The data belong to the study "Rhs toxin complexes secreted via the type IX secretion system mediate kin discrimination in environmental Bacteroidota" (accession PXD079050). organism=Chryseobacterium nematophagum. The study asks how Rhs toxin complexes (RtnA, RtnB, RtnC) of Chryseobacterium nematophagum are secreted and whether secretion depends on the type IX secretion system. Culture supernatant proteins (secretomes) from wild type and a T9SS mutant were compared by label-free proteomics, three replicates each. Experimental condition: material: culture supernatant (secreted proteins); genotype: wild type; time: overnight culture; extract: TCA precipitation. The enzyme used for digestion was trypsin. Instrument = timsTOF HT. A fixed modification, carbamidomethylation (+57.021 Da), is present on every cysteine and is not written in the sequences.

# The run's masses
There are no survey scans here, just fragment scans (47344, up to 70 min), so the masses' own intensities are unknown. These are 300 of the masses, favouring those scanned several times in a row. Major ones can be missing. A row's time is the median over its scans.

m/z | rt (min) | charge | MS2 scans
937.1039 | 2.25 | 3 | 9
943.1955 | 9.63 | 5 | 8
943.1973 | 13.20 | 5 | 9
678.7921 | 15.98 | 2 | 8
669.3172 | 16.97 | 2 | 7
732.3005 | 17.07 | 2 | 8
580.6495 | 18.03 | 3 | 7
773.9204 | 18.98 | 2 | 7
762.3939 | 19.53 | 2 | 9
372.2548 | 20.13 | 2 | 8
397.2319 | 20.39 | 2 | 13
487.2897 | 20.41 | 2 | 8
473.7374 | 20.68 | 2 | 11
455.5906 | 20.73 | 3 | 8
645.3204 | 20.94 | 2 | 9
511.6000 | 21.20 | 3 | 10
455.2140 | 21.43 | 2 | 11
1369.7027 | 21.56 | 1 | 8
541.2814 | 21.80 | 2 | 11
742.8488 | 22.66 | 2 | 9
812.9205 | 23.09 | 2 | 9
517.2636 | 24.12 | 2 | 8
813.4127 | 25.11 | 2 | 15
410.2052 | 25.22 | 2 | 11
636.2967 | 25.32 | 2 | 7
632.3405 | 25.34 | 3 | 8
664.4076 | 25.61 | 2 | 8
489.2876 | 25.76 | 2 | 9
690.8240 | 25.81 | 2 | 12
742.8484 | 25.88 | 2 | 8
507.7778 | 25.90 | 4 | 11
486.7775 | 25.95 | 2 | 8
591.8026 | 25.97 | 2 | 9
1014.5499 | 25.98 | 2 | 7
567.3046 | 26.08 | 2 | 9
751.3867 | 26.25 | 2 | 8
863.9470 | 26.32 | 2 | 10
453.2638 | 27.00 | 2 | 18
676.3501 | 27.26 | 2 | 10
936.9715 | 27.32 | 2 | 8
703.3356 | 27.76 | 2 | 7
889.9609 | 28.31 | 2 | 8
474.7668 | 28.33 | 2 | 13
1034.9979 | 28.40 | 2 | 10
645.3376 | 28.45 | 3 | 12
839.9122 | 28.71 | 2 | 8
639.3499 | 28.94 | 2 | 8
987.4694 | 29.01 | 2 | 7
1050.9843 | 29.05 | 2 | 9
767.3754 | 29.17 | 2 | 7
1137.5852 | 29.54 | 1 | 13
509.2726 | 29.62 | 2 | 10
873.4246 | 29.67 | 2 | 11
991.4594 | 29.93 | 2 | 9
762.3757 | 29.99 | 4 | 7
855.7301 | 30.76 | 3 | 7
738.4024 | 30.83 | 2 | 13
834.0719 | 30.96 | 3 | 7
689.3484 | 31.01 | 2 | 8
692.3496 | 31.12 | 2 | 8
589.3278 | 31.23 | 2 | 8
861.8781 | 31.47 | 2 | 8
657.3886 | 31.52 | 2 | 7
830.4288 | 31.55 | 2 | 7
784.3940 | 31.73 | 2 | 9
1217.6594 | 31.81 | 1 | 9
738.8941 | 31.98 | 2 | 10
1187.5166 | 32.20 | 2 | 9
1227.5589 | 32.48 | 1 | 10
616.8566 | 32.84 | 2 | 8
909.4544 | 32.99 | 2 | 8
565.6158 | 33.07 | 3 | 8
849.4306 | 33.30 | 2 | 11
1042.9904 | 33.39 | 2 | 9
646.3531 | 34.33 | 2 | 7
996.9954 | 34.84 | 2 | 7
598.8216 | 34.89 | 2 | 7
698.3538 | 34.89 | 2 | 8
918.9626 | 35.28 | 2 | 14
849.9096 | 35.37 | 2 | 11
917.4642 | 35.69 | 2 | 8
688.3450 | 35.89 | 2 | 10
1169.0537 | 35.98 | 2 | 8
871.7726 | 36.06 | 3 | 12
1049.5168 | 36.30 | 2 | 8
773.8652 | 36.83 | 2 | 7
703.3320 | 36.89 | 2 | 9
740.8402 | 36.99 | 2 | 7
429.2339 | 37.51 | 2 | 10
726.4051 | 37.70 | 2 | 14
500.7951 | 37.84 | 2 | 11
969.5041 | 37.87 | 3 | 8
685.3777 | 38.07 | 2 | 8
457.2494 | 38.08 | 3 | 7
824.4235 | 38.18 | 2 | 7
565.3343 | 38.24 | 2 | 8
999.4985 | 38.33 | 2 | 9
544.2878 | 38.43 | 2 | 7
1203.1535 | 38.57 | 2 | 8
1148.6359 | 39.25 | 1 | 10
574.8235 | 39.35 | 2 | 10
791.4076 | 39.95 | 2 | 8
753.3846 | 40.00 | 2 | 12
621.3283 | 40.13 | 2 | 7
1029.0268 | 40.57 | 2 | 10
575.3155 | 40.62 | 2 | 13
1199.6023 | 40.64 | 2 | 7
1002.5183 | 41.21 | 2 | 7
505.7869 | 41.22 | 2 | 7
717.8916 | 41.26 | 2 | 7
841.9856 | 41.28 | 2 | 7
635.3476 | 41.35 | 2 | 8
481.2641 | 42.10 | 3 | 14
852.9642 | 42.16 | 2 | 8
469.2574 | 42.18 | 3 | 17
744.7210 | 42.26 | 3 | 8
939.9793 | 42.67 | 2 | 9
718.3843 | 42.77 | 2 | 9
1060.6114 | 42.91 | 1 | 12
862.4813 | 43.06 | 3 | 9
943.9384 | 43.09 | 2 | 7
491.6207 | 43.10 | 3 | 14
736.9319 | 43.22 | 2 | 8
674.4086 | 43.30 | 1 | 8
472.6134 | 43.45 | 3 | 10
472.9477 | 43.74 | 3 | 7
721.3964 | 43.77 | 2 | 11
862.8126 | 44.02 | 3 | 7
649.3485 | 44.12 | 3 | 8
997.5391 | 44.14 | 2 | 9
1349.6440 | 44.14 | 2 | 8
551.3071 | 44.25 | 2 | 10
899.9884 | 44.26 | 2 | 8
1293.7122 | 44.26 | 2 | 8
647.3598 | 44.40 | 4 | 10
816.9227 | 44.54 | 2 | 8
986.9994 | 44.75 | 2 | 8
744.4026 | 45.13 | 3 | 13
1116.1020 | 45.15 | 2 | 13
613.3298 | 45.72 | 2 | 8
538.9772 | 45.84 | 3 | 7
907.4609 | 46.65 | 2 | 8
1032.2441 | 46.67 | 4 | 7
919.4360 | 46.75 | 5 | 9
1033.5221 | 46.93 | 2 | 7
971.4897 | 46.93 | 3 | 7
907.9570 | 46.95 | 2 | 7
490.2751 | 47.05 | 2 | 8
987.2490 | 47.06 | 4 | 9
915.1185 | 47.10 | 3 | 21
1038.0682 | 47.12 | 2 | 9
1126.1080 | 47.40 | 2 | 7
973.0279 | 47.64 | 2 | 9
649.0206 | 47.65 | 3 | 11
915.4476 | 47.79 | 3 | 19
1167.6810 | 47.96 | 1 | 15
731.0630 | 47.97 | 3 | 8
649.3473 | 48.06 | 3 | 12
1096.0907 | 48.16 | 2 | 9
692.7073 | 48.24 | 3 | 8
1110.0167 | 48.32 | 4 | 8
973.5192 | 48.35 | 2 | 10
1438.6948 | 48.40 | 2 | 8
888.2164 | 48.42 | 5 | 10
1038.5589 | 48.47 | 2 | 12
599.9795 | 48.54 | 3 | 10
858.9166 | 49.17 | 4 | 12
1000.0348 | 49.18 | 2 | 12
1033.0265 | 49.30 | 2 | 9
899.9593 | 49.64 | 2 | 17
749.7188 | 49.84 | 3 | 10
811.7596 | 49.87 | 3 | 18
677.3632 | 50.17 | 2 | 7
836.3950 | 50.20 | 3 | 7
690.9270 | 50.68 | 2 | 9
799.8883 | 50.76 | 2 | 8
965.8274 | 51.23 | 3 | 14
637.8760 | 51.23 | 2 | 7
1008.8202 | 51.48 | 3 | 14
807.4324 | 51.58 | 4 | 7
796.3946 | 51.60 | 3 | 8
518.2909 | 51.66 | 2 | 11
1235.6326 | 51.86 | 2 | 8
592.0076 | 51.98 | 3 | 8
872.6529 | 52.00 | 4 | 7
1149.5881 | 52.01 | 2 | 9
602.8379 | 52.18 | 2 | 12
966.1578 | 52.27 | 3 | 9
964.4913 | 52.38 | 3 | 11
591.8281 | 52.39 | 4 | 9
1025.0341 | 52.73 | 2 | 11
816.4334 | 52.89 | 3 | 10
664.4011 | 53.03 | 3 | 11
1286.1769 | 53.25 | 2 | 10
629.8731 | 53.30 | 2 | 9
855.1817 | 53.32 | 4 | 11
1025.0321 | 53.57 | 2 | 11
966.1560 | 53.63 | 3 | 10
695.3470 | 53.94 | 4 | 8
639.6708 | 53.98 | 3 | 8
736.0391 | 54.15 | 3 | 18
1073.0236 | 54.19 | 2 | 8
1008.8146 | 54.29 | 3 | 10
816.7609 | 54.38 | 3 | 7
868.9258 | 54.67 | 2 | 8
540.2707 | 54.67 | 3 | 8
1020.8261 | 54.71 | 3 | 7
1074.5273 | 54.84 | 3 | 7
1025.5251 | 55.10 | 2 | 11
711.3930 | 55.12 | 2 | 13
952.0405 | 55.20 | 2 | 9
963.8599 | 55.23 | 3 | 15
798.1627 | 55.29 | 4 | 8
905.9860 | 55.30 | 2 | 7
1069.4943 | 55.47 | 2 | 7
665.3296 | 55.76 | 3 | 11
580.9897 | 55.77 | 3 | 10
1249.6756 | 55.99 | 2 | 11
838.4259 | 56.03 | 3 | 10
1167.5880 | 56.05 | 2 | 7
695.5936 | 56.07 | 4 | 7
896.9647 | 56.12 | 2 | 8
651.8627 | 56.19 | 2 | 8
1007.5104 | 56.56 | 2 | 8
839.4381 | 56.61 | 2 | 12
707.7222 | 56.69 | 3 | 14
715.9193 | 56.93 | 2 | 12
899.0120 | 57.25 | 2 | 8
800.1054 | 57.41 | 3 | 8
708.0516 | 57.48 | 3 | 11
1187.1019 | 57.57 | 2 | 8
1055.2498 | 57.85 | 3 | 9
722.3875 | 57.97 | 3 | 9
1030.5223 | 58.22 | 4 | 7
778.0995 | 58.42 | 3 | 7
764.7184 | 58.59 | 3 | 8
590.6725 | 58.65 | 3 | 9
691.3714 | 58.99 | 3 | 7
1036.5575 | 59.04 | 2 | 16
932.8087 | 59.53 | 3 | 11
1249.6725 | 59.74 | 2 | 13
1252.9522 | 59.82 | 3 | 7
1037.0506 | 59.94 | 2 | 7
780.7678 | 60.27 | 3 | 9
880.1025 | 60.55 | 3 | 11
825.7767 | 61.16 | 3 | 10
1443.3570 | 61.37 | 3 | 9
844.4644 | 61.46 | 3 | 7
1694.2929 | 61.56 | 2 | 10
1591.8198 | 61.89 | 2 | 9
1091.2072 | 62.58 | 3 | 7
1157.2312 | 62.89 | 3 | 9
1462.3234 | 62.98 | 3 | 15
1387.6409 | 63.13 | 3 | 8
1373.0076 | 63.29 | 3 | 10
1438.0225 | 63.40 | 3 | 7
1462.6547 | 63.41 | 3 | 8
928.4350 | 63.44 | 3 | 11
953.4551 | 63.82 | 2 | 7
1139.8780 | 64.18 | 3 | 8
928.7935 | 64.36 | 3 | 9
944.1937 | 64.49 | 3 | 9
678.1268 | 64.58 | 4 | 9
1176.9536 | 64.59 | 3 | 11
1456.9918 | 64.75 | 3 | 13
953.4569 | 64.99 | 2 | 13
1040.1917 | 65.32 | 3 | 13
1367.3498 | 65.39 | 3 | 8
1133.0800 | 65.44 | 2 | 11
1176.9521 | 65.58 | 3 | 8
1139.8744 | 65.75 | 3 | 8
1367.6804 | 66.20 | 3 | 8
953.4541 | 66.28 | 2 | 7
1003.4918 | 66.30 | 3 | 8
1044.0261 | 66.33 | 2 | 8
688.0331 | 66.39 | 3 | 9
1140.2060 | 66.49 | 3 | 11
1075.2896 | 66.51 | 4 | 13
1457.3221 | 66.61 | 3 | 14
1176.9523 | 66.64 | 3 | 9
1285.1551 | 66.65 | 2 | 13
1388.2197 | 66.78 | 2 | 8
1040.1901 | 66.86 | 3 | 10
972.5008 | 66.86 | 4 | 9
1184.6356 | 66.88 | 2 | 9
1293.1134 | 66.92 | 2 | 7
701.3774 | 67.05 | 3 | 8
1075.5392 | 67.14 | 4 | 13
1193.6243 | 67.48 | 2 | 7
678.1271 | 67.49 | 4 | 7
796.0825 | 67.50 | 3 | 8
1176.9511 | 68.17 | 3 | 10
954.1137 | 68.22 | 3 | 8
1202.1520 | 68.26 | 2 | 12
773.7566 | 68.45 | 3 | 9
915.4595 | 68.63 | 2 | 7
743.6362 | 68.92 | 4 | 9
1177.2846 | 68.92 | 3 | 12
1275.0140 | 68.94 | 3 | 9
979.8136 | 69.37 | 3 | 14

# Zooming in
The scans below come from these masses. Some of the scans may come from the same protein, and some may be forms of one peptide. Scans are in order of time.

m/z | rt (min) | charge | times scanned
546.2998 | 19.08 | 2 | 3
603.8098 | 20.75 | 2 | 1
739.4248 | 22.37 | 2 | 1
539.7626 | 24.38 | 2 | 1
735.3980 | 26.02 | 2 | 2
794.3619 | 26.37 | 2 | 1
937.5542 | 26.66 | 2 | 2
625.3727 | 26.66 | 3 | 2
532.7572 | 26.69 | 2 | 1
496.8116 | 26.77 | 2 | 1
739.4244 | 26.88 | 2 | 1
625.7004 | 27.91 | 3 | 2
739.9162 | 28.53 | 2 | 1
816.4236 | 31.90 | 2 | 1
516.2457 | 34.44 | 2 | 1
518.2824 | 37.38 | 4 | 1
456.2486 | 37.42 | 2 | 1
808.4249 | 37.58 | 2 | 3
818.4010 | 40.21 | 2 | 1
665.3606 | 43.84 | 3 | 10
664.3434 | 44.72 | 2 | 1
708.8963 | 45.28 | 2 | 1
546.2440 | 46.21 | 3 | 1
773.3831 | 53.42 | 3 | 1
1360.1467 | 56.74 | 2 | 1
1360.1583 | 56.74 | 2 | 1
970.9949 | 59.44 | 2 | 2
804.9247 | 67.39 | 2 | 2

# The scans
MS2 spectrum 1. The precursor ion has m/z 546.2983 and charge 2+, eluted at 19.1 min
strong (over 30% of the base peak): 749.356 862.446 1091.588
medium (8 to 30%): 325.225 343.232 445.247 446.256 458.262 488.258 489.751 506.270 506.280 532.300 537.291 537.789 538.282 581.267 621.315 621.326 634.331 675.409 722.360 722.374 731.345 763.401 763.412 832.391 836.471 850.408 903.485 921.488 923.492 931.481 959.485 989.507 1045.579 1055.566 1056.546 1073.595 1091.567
Peaks accounted for: nothing assigned
Possible sequences: none found

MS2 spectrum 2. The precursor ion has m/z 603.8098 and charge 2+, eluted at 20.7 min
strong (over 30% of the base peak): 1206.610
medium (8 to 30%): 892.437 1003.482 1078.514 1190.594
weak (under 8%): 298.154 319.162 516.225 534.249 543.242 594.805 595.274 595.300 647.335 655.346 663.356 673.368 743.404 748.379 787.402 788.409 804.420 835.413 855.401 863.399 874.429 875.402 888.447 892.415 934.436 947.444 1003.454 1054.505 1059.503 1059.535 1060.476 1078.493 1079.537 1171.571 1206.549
Peaks accounted for: 298.154 -> b2-NH3 | 319.162 -> y3 | 534.249 -> y5 | 594.805 -> parent-H2O++ | 595.300 -> parent-NH3++ | 647.335 -> y6 | 655.346 -> b6-H2O | 673.368 -> b6 | 748.379 -> y7 | 787.402 -> b7 | 835.413 -> y8 | 874.429 -> y9-H2O | 875.402 -> y9-NH3 | 888.447 -> b8 | 892.437 -> y9 | 1003.482 -> b9 | 1078.514 -> y10 | 1206.610 -> parent
Possible sequences:
1. KWGSTINTDGK (prob. 0.99)
Source protein: Peptidase M12A domain-containing protein (D1632_10425, A0A3M7LB54)

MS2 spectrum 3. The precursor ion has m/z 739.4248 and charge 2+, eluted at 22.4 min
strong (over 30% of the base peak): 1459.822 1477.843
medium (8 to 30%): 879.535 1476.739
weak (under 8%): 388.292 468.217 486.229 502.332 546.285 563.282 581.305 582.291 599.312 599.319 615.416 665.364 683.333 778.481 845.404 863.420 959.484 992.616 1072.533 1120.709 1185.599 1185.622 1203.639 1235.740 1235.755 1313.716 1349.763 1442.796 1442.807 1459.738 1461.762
Peaks accounted for: 388.292 -> y3 | 468.217 -> b4-H2O | 486.229 -> b4 | 502.332 -> y4 | 581.305 -> b5-H2O | 582.291 -> b5-NH3 | 599.312 -> b5 | 615.416 -> y5 | 683.333 -> b6-NH3 | 778.481 -> y6 | 845.404 -> b7-H2O | 863.420 -> b7 | 879.535 -> y7 | 959.484 -> b8-NH3 | 992.616 -> y8 | 1072.533 -> b9-H2O | 1120.709 -> y9 | 1185.622 -> b10-H2O | 1203.639 -> b10 | 1235.740 -> y10 | 1313.716 -> b11-H2O | 1349.763 -> y11 | 1477.843 -> parent
Possible sequences:
1. QNDKLTYINIKK (prob. 0.99)
Source protein: Peptidase M12A domain-containing protein (D1632_10425, A0A3M7LB54)

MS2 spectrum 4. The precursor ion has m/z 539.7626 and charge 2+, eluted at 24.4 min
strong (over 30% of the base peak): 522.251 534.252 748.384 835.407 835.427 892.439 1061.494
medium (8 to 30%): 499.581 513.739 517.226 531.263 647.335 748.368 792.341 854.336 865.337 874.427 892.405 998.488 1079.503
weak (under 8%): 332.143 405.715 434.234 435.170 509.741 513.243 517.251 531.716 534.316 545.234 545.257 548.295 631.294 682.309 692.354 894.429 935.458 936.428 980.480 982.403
Compared with scan 2, this peptide measures about 128.09 Da lighter. Recurring here: that scan's y5, y6, y7, y8 and y9.
Peaks accounted for: 517.226 -> y5-NH3 | 534.252 -> y5 | 647.335 -> y6 | 748.384 -> y7 | 835.407 -> y8 | 874.427 -> y9-H2O | 892.439 -> y9
Possible sequences:
1. WGSTINTDGK (prob. 0.99)
Source protein: Peptidase M12A domain-containing protein (D1632_10425, A0A3M7LB54)

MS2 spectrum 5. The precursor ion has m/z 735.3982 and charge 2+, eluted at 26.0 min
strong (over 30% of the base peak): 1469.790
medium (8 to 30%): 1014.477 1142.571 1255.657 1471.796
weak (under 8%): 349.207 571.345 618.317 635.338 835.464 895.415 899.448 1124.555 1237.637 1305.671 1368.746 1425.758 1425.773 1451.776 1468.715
Peaks accounted for: 349.207 -> y3 | 571.345 -> b5 | 618.317 -> y6-NH3 | 635.338 -> y6 | 835.464 -> b7 | 899.448 -> y8 | 1014.477 -> y9 | 1124.555 -> y10-H2O | 1142.571 -> y10 | 1237.637 -> y11-H2O | 1255.657 -> y11 | 1305.671 -> b12-H2O | 1368.746 -> y12 | 1469.790 -> parent
Possible sequences:
1. TLIKN(deam)YTNTATTK (prob. 0.99)
Source protein: Peptidase M12A domain-containing protein (D1632_10425, A0A3M7LB54)

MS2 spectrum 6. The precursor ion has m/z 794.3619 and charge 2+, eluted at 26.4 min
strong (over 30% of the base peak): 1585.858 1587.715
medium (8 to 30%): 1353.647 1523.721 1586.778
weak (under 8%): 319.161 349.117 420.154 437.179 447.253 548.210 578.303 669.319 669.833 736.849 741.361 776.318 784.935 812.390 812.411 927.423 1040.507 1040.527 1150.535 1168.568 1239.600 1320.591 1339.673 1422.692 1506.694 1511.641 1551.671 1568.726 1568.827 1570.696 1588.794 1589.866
Peaks accounted for: 319.161 -> y3 | 349.117 -> b3 | 420.154 -> b4 | 447.253 -> y4 | 548.210 -> b5 | 578.303 -> y5 | 741.361 -> y6 | 776.318 -> b7 | 812.390 -> y7 | 927.423 -> y8 | 1040.507 -> y9 | 1168.568 -> y10 | 1239.600 -> y11 | 1320.591 -> b12-CH4SO | 1353.647 -> y12 | 1587.715 -> parent
Possible sequences:
1. SM(ox)NAQIDAYMKDGK (prob. 0.99)
Source protein: Peptidase M12A domain-containing protein (D1632_10425, A0A3M7LB54)

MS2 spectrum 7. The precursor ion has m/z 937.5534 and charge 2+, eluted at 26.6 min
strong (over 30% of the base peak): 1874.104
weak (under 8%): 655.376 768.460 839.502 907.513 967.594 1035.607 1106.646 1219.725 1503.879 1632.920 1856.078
Peaks accounted for: 655.376 -> b6 | 768.460 -> b7 | 839.502 -> b8 | 907.513 -> y8 | 967.594 -> b9 | 1035.607 -> y9 | 1106.646 -> y10 | 1219.725 -> y11 | 1503.879 -> y14 | 1632.920 -> y15 | 1874.104 -> parent
Possible sequences:
1. LKENGLLAKPTHGNIIR (prob. 0.90)
Source protein: ornithine aminotransferase (rocD, A0A3M7L6D7)

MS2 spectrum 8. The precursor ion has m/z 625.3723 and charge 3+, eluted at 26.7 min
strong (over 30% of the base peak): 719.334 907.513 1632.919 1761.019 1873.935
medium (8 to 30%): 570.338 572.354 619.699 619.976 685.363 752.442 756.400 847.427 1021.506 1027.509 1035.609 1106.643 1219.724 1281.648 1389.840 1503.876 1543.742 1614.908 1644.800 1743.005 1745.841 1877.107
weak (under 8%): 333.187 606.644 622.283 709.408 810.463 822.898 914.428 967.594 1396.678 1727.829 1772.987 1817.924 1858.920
The same neutral mass as scan 7, in a different charge state and at about the same time. Recurring here: that scan's b9, y8, y9, y10, y11, y14 and y15.
Peaks accounted for: 572.354 -> y5 | 619.699 -> parent-NH3+++ | 709.408 -> y6 | 752.442 -> y14++ | 810.463 -> y7 | 907.513 -> y8 | 967.594 -> b9 | 1035.609 -> y9 | 1106.643 -> y10 | 1219.724 -> y11 | 1389.840 -> y13 | 1503.876 -> y14 | 1614.908 -> y15-H2O | 1632.919 -> y15 | 1743.005 -> y16-H2O | 1761.019 -> y16
Possible sequences:
1. LKENGLLAKPTHGNIIR (prob. 0.99)
Source protein: ornithine aminotransferase (rocD, A0A3M7L6D7)

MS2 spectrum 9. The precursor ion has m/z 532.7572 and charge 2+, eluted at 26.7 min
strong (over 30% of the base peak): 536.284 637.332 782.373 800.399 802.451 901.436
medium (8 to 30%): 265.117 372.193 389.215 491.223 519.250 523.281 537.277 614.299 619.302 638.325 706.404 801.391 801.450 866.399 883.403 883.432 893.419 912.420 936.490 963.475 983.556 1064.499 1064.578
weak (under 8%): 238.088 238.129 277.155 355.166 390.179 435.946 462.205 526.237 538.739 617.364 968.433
Peaks accounted for: 265.117 -> b2 | 372.193 -> y3-NH3 | 389.215 -> y3 | 390.179 -> internal FNQ | 491.223 -> internal TFNQ | 519.250 -> y4-NH3 | 536.284 -> y4 | 637.332 -> y5 | 782.373 -> y6-H2O | 800.399 -> y6 | 883.432 -> y7-H2O | 901.436 -> y7
Possible sequences:
1. YTYTFNQK (prob. 0.99)
Source protein: Peptidase M12A domain-containing protein (D1632_10425, A0A3M7LB54)

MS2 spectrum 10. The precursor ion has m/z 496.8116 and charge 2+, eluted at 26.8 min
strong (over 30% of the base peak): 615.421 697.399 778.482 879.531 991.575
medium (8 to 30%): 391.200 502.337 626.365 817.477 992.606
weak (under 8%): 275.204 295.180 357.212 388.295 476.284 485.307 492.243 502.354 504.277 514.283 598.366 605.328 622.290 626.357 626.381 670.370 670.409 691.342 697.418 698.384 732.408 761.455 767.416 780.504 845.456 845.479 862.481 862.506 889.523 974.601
Against scan 3, the neutral mass is about 485.23 Da lighter. The peaks in common include that scan's y3, y4, y5, y6 and y7.
Peaks accounted for: 275.204 -> y2 | 388.295 -> y3 | 391.200 -> internal YIN | 485.307 -> y4-NH3 | 492.243 -> internal TYIN | 502.337 -> y4 | 605.328 -> b5 | 615.421 -> y5 | 761.455 -> y6-NH3 | 778.482 -> y6 | 862.506 -> y7-NH3 | 879.531 -> y7
Possible sequences:
1. LTYINIKK (prob. 0.99)
Source protein: Peptidase M12A domain-containing protein (D1632_10425, A0A3M7LB54)

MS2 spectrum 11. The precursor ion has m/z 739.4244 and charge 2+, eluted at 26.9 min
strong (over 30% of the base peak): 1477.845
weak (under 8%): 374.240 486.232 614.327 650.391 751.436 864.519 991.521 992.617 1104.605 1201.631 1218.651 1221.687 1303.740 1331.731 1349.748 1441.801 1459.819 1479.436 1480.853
Peaks accounted for: 374.240 -> y3 | 486.232 -> b4 | 614.327 -> b5 | 650.391 -> y5 | 751.436 -> y6 | 864.519 -> y7 | 991.521 -> b8 | 992.617 -> y8 | 1104.605 -> b9 | 1201.631 -> b10-NH3 | 1218.651 -> b10 | 1221.687 -> y10 | 1303.740 -> a11 | 1331.731 -> b11 | 1349.748 -> y11 | 1477.845 -> parent
Possible sequences:
1. KQNDKLTYINIK (prob. 0.99)
Source protein: Peptidase M12A domain-containing protein (D1632_10425, A0A3M7LB54)

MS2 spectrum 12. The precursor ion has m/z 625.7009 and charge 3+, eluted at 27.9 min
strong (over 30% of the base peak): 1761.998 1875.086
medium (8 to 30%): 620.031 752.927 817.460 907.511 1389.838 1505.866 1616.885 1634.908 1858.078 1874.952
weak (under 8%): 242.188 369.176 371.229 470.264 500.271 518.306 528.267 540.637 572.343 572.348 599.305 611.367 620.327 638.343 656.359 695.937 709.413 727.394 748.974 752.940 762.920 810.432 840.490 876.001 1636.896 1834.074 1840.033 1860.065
Relative to scan 8, this peptide measures about 0.99 Da heavier. Recurring here: scan 8's y5, y6, y8 and y13. Moved by the same mass, divided by the ion's charge: scan 8's y14++ to 752.927, y16 to 1761.998.
Peaks accounted for: 242.188 -> b2 | 371.229 -> b3 | 518.306 -> y9++ | 572.348 -> y5 | 620.031 -> parent-NH3+++ | 638.343 -> b6-H2O | 656.359 -> b6 | 709.413 -> y6 | 752.927 -> y14++ | 817.460 -> y15++ | 840.490 -> b8 | 907.511 -> y8 | 1389.838 -> y13 | 1616.885 -> y15-NH3 | 1761.998 -> y16 | 1875.086 -> parent
Possible sequences:
1. LKEN(deam)GLLAKPTHGNIIR (prob. 0.95)
Source protein: ornithine aminotransferase (rocD, A0A3M7L6D7)

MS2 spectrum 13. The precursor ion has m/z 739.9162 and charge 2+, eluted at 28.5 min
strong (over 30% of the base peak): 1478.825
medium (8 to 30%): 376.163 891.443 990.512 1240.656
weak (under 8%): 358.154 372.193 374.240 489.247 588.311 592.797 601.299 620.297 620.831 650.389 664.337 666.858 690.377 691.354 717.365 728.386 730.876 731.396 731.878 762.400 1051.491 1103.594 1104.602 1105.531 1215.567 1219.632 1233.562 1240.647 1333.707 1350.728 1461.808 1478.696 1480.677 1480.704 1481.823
Compared with scan 11, this peptide measures about 0.98 Da heavier. The peaks in common include scan 11's y3 and y5. Moved by the same mass: that scan's b10 to 1219.632, y11 to 1350.728.
Peaks accounted for: 372.193 -> b3 | 374.240 -> y3 | 650.389 -> y5 | 666.858 -> b11++ | 728.386 -> b6 | 731.396 -> parent-NH3++ | 1219.632 -> b10 | 1333.707 -> y11-NH3 | 1350.728 -> y11 | 1478.825 -> parent
Possible sequences:
1. KQ(deam)NDKLTYINIK (prob. 0.50)
2. KQN(deam)DKLTYINIK (prob. 0.30)
Source protein: Peptidase M12A domain-containing protein (D1632_10425, A0A3M7LB54)

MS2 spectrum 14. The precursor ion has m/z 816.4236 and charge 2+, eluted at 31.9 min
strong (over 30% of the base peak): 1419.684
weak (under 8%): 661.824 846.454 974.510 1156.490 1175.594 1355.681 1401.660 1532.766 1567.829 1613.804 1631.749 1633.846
Peaks accounted for: 661.824 -> y13++ | 846.454 -> y8 | 974.510 -> y10 | 1175.594 -> y12 | 1355.681 -> y14-CH4SO | 1401.660 -> y14-H2O | 1419.684 -> y14 | 1532.766 -> y15
Possible sequences:
1. VLPM(ox)NSGAEAVETAVK (prob. 0.90)
Source protein: ornithine aminotransferase (rocD, A0A3M7L6D7)

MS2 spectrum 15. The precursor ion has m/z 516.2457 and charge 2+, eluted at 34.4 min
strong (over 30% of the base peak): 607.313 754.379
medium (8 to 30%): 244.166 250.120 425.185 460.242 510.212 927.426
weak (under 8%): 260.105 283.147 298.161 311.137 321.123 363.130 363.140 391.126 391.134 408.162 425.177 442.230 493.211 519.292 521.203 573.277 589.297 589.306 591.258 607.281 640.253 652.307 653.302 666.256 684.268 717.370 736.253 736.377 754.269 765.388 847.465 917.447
Peaks accounted for: 244.166 -> y2 | 250.120 -> a2 | 260.105 -> b2-H2O | 408.162 -> b3-NH3 | 425.185 -> b3 | 442.230 -> y4-H2O | 460.242 -> y4 | 589.297 -> y5-H2O | 607.313 -> y5 | 736.377 -> y6-H2O | 754.379 -> y6 | 917.447 -> y7
Possible sequences:
1. NYFFTDPK (prob. 0.99)
Source protein: Peptidase M12A domain-containing protein (D1632_10425, A0A3M7LB54)

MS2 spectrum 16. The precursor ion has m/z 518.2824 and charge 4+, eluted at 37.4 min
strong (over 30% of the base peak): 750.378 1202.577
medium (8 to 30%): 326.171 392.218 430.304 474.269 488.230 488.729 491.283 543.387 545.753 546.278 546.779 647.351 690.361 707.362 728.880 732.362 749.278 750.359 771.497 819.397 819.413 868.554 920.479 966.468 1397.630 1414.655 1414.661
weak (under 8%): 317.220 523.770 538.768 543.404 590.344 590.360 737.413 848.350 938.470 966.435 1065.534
Peaks accounted for: 317.220 -> y3 | 326.171 -> internal PDI | 430.304 -> y4 | 488.230 -> b8++ | 543.387 -> y5 | 732.362 -> b6 | 771.497 -> y7 | 868.554 -> y8 | 1202.577 -> b10 | 1397.630 -> b12-NH3 | 1414.655 -> b12
Possible sequences:
1. LIACHHENVQPDILILGK (prob. 0.90)
Source protein: ornithine aminotransferase (rocD, A0A3M7L6D7)
Further peaks fit a co-eluting peptide: VYRVGDEFVVSSAK (3+, m/z 519.27): 392.218 -> y4 | 491.283 -> y5 | 690.361 -> b6 | 819.397 -> b7 | 966.468 -> b8 | 1065.534 -> b9

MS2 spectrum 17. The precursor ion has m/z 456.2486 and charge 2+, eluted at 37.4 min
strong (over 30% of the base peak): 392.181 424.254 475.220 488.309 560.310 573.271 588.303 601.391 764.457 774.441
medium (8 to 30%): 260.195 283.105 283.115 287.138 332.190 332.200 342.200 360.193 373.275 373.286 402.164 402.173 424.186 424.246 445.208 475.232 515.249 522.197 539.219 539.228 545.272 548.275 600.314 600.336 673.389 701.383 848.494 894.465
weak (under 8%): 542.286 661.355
Peaks accounted for: 260.195 -> y2 | 283.115 -> a2 | 342.200 -> internal IDI | 360.193 -> b3-CH4SO | 373.286 -> y3 | 392.181 -> internal YID | 424.186 -> b3 | 475.220 -> b4-CH4SO | 488.309 -> y4 | 539.219 -> b4 | 588.303 -> b5-CH4SO | 601.391 -> y5 | 764.457 -> y6
Possible sequences:
1. M(ox)YIDILK (prob. 0.99)
Source protein: Peptidase M12A domain-containing protein (D1632_10425, A0A3M7LB54)

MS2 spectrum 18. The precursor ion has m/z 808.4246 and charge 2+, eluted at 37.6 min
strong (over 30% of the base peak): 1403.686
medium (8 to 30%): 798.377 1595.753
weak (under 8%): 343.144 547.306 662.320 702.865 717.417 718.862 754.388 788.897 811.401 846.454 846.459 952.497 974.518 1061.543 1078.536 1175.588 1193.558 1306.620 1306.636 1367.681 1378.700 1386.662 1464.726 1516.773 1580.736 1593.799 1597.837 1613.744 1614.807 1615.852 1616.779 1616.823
Against scan 14, the neutral mass is about 16.00 Da lighter. Shared peaks include scan 14's y8, y10 and y12. Moved by the same mass: scan 14's y14 to 1403.686, y15 to 1516.773.
Peaks accounted for: 343.144 -> internal PMN | 547.306 -> y5 | 717.417 -> y7 | 846.459 -> y8 | 974.518 -> y10 | 1061.543 -> y11 | 1175.588 -> y12 | 1306.636 -> y13 | 1386.662 -> y14-NH3 | 1403.686 -> y14 | 1516.773 -> y15
Possible sequences:
1. VLPMNSGAEAVETAVK (prob. 0.99)
Source protein: ornithine aminotransferase (rocD, A0A3M7L6D7)

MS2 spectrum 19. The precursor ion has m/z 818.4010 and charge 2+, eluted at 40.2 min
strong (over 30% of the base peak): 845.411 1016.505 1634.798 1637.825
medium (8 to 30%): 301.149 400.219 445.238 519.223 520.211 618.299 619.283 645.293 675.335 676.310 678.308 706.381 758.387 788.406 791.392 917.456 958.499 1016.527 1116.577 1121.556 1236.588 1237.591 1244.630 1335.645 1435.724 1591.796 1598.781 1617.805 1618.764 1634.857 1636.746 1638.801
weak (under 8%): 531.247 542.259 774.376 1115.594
Peaks accounted for: 301.149 -> b3 | 400.219 -> b4 | 531.247 -> y5 | 645.293 -> y6 | 678.308 -> b6 | 758.387 -> y7 | 774.376 -> b7-NH3 | 791.392 -> b7 | 845.411 -> y8 | 958.499 -> y9 | 1121.556 -> y10 | 1236.588 -> y11 | 1237.591 -> y11 isotope | 1335.645 -> y12
Possible sequences:
1. SNVVDYISLNGT(-h2o)SER (prob. 0.35)
2. SNVVDYISLNGTS(-h2o)ER (prob. 0.30)
3. SNVVDYISLNGTSE(-h2o)R (prob. 0.25)
Source protein: Peptidase M12A domain-containing protein (D1632_10425, A0A3M7LB54)

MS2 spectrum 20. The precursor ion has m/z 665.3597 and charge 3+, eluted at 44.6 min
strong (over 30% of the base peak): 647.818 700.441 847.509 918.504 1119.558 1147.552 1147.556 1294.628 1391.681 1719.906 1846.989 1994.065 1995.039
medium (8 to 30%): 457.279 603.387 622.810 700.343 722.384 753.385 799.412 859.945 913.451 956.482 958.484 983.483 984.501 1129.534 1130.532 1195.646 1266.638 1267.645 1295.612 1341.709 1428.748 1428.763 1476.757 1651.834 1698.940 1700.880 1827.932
Peaks accounted for: 457.279 -> internal PLFV | 603.387 -> y5 | 647.818 -> b11++ | 700.343 -> b6 | 700.441 -> y6 | 799.412 -> b7 | 847.509 -> y7 | 859.945 -> y15++ | 913.451 -> b8 | 984.501 -> b9 | 1119.558 -> a10 | 1129.534 -> b10-H2O | 1130.532 -> b10-NH3 | 1147.552 -> b10 | 1195.646 -> y10 | 1294.628 -> b11 | 1391.681 -> b12 | 1651.834 -> b14 | 1700.880 -> y15-H2O | 1846.989 -> y16 | 1994.065 -> parent
Possible sequences:
1. FKETGHVNAYFPLFVPK (prob. 0.99)
Source protein: Proline--tRNA ligase (proS, A0A3M7TMM7)

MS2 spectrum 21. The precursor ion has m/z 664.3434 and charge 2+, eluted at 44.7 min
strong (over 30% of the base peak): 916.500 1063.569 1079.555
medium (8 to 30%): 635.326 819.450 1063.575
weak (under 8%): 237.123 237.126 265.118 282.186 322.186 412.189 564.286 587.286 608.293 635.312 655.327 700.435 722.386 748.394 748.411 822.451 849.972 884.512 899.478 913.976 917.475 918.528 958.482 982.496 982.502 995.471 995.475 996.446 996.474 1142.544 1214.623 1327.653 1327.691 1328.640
Peaks accounted for: 237.123 -> a2 | 265.118 -> b2 | 322.186 -> y2 | 412.189 -> b3 | 564.286 -> y4 | 635.326 -> y5 | 655.327 -> parent-H2O++ | 748.411 -> y6 | 819.450 -> y7 | 899.478 -> y8-NH3 | 916.500 -> y8 | 1063.569 -> y9
Possible sequences:
1. TYFPAIAQNFR (prob. 0.99)
Source protein: N-acetylmuramoyl-L-alanine amidase (D1632_14775, A0A3M7L9E0)

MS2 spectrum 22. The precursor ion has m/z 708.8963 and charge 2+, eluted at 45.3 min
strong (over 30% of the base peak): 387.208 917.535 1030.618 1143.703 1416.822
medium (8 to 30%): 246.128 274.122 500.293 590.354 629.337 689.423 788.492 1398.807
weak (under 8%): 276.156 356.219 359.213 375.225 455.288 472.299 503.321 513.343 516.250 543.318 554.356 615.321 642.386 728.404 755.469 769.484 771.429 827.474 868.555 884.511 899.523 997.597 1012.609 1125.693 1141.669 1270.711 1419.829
Peaks accounted for: nothing assigned
Possible sequences: unknown
Seems to contain ions of: CILLEVVSKVQK (2+, m/z 708.42): 274.122 -> b2 | 387.208 -> b3 | 500.293 -> b4 | 629.337 -> b5 | 728.404 -> b6 | 827.474 -> b7 | 1141.669 -> b10

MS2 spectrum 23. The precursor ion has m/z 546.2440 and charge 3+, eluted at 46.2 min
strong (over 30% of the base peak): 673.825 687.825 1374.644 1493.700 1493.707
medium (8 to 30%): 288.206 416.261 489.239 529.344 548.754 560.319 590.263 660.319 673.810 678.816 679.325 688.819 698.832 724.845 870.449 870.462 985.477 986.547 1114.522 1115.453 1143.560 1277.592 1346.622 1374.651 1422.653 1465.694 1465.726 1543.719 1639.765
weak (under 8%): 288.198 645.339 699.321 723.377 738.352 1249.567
Peaks accounted for: 548.754 -> y8-H2O++ | 560.319 -> y4 | 678.816 -> y10-H2O++ | 687.825 -> y10++ | 723.377 -> y5 | 870.449 -> y6 | 985.477 -> y7 | 1114.522 -> y8 | 1277.592 -> y9 | 1374.644 -> y10
Possible sequences:
1. MMPYEDFYHYLK (prob. 0.99)
Source protein: Aminopeptidase P family protein (D1632_08100, A0A3M7LA11)

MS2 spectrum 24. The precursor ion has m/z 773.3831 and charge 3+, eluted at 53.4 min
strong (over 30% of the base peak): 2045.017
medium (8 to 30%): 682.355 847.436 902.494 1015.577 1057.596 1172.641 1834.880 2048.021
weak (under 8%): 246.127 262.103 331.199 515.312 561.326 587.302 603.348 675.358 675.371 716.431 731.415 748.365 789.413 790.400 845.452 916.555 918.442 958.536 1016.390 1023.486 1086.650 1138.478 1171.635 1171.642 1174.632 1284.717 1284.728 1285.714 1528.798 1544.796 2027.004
Peaks accounted for: 246.127 -> a2 | 331.199 -> y3 | 603.348 -> y6 | 716.431 -> y7 | 916.555 -> y9 | 1086.650 -> y11 | 1834.880 -> y17 | 2027.004 -> y19-H2O | 2045.017 -> y19
Possible sequences:
1. CIPLDEDMEEGISLISGKPSK (prob. 0.90)
Source protein: Proline--tRNA ligase (proS, A0A3M7TMM7)

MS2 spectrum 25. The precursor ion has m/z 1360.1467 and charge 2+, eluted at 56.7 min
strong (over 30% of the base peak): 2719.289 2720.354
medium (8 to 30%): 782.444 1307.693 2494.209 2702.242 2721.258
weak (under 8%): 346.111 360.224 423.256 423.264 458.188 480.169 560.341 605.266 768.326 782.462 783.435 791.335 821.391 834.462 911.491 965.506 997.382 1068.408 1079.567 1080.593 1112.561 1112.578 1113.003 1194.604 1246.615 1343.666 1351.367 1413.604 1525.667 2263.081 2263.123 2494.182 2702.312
Peaks accounted for: 423.264 -> y3 | 458.188 -> b4 | 605.266 -> b5 | 768.326 -> b6 | 782.444 -> y6 | 911.491 -> y7 | 965.506 -> y8-NH3 | 997.382 -> b8 | 1079.567 -> y9 | 1194.604 -> y10 | 1307.693 -> y11 | 1525.667 -> b13 | 2719.289 -> parent
Possible sequences:
1. DNDIFYDNSQTVLDPAEPYVYLK (prob. 0.90)
Source protein: Peptidase M12A domain-containing protein (D1632_10425, A0A3M7LB54)

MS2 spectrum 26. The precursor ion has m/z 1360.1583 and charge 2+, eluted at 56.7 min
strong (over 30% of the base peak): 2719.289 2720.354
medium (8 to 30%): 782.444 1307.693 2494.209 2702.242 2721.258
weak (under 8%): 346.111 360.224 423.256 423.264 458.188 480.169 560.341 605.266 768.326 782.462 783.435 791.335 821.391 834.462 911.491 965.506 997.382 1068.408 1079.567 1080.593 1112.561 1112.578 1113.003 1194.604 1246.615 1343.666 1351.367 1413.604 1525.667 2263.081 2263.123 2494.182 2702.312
Same precursor as scan 25 and at about the same time. Shared peaks include that scan's b8, b13, y3, y6, y7, y9, y10 and y11.
Peaks accounted for: 423.264 -> y3 | 458.188 -> b4 | 605.266 -> b5 | 768.326 -> b6 | 782.444 -> y6 | 911.491 -> y7 | 965.506 -> y8-NH3 | 997.382 -> b8 | 1079.567 -> y9 | 1194.604 -> y10 | 1307.693 -> y11 | 1525.667 -> b13 | 2719.289 -> parent
Possible sequences:
1. DNDIFYDNSQTVLDPAEPYVYLK (prob. 0.90)
Source protein: Peptidase M12A domain-containing protein (D1632_10425, A0A3M7LB54)

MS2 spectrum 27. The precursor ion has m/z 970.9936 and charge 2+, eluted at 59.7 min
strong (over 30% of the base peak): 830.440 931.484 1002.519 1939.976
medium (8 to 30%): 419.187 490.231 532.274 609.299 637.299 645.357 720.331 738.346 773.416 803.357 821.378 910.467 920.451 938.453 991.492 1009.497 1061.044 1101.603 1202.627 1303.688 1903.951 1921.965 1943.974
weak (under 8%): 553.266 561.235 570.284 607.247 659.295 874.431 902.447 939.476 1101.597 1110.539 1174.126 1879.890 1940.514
Peaks accounted for: nothing assigned
Possible sequences: no reliable match
Seems to contain ions of: FLNDFTTVATGGAILDER (2+, m/z 970.49): 419.187 -> y3 | 490.231 -> b4 | 532.274 -> y4 | 637.299 -> b5 | 645.357 -> y5 | 738.346 -> b6 | 773.416 -> y7 | 830.440 -> y8 | 931.484 -> y9 | 1002.519 -> y10 | 1009.497 -> b9 | 1101.597 -> y11 | 1303.688 -> y13

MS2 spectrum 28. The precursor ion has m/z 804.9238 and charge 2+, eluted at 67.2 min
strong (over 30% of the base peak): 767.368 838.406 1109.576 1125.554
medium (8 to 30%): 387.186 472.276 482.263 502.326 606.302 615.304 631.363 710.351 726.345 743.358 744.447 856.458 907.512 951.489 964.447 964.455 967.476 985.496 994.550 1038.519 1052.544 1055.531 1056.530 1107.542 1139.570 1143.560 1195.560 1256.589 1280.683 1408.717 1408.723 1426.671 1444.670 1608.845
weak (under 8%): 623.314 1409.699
Peaks accounted for: 387.186 -> b4 | 482.263 -> b5-H2O | 502.326 -> y4 | 615.304 -> b6 | 631.363 -> y5 | 744.447 -> y6 | 907.512 -> y7 | 994.550 -> y8 | 1107.542 -> b10 | 1109.576 -> y9 | 1408.723 -> y12 | 1608.845 -> parent
Possible sequences:
1. SIEGLDSYIEELLK (prob. 0.99)
Source protein: Proline--tRNA ligase (proS, A0A3M7TMM7)
Further peaks fit a co-eluting peptide: QLGGSATAGLEASMSTLAGSFDSVR (3+, m/z 805.06): 623.314 -> y5 | 710.351 -> y6 | 767.368 -> y7 | 838.406 -> y8 | 856.458 -> b10 | 951.489 -> y9 | 985.496 -> b11 | 1052.544 -> y10 | 1056.530 -> b12 | 1139.570 -> y11 | 1143.560 -> b13

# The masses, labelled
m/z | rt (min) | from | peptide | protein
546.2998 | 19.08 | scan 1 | unknown | -
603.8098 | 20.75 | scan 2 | KWGSTINTDGK | Peptidase M12A domain-containing protein (A0A3M7LB54)
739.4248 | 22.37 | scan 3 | QNDKLTYINIKK | Peptidase M12A domain-containing protein (A0A3M7LB54)
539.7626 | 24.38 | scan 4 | WGSTINTDGK | Peptidase M12A domain-containing protein (A0A3M7LB54)
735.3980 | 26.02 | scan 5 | TLIKN(deam)YTNTATTK | Peptidase M12A domain-containing protein (A0A3M7LB54)
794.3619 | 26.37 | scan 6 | SM(ox)NAQIDAYMKDGK | Peptidase M12A domain-containing protein (A0A3M7LB54)
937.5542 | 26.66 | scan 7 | LKENGLLAKPTHGNIIR | rocD
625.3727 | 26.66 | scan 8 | LKENGLLAKPTHGNIIR | rocD
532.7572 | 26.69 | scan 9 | YTYTFNQK | Peptidase M12A domain-containing protein (A0A3M7LB54)
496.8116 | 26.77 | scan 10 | LTYINIKK | Peptidase M12A domain-containing protein (A0A3M7LB54)
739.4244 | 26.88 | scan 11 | KQNDKLTYINIK | Peptidase M12A domain-containing protein (A0A3M7LB54)
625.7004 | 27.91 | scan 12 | LKEN(deam)GLLAKPTHGNIIR | rocD
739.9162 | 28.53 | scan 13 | KQ(deam)NDKLTYINIK (site uncertain) | Peptidase M12A domain-containing protein (A0A3M7LB54)
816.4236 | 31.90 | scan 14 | VLPM(ox)NSGAEAVETAVK | rocD
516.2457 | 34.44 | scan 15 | NYFFTDPK | Peptidase M12A domain-containing protein (A0A3M7LB54)
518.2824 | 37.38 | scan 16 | LIACHHENVQPDILILGK | rocD
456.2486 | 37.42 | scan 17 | M(ox)YIDILK | Peptidase M12A domain-containing protein (A0A3M7LB54)
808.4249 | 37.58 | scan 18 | VLPMNSGAEAVETAVK | rocD
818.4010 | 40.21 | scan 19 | SNVVDYISLNGT(-h2o)SER (site uncertain) | Peptidase M12A domain-containing protein (A0A3M7LB54)
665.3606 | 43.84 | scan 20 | FKETGHVNAYFPLFVPK | proS
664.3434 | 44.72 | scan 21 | TYFPAIAQNFR | N-acetylmuramoyl-L-alanine amidase (A0A3M7L9E0)
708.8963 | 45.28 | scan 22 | unknown | -
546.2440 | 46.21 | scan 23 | MMPYEDFYHYLK | Aminopeptidase P family protein (A0A3M7LA11)
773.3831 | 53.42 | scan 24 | CIPLDEDMEEGISLISGKPSK | proS
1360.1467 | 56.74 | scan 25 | DNDIFYDNSQTVLDPAEPYVYLK | Peptidase M12A domain-containing protein (A0A3M7LB54)
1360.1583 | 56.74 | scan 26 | DNDIFYDNSQTVLDPAEPYVYLK | Peptidase M12A domain-containing protein (A0A3M7LB54)
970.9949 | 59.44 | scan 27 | unknown | -
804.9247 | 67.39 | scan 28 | SIEGLDSYIEELLK | proS

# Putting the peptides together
- Scans 2, 3, 4, 5, 6, 9, 10, 11, 13, 15, 17, 19, 25 and 26: 12 peptides of Peptidase M12A domain-containing protein (D1632_10425, A0A3M7LB54). These scans cover residues 353-375, 382-404, 409-429, 444-466 and 590-610 of its 610 residues.
- Scans 7, 8, 12, 14, 16 and 18: 3 peptides of ornithine aminotransferase (rocD, A0A3M7L6D7). These scans cover residues 106-121, 247-264 and 372-388 of its 415 residues.
- Scans 20, 24 and 28: 3 peptides of Proline--tRNA ligase (proS, A0A3M7TMM7). These scans cover residues 55-71, 387-400 and 462-482 of its 491 residues.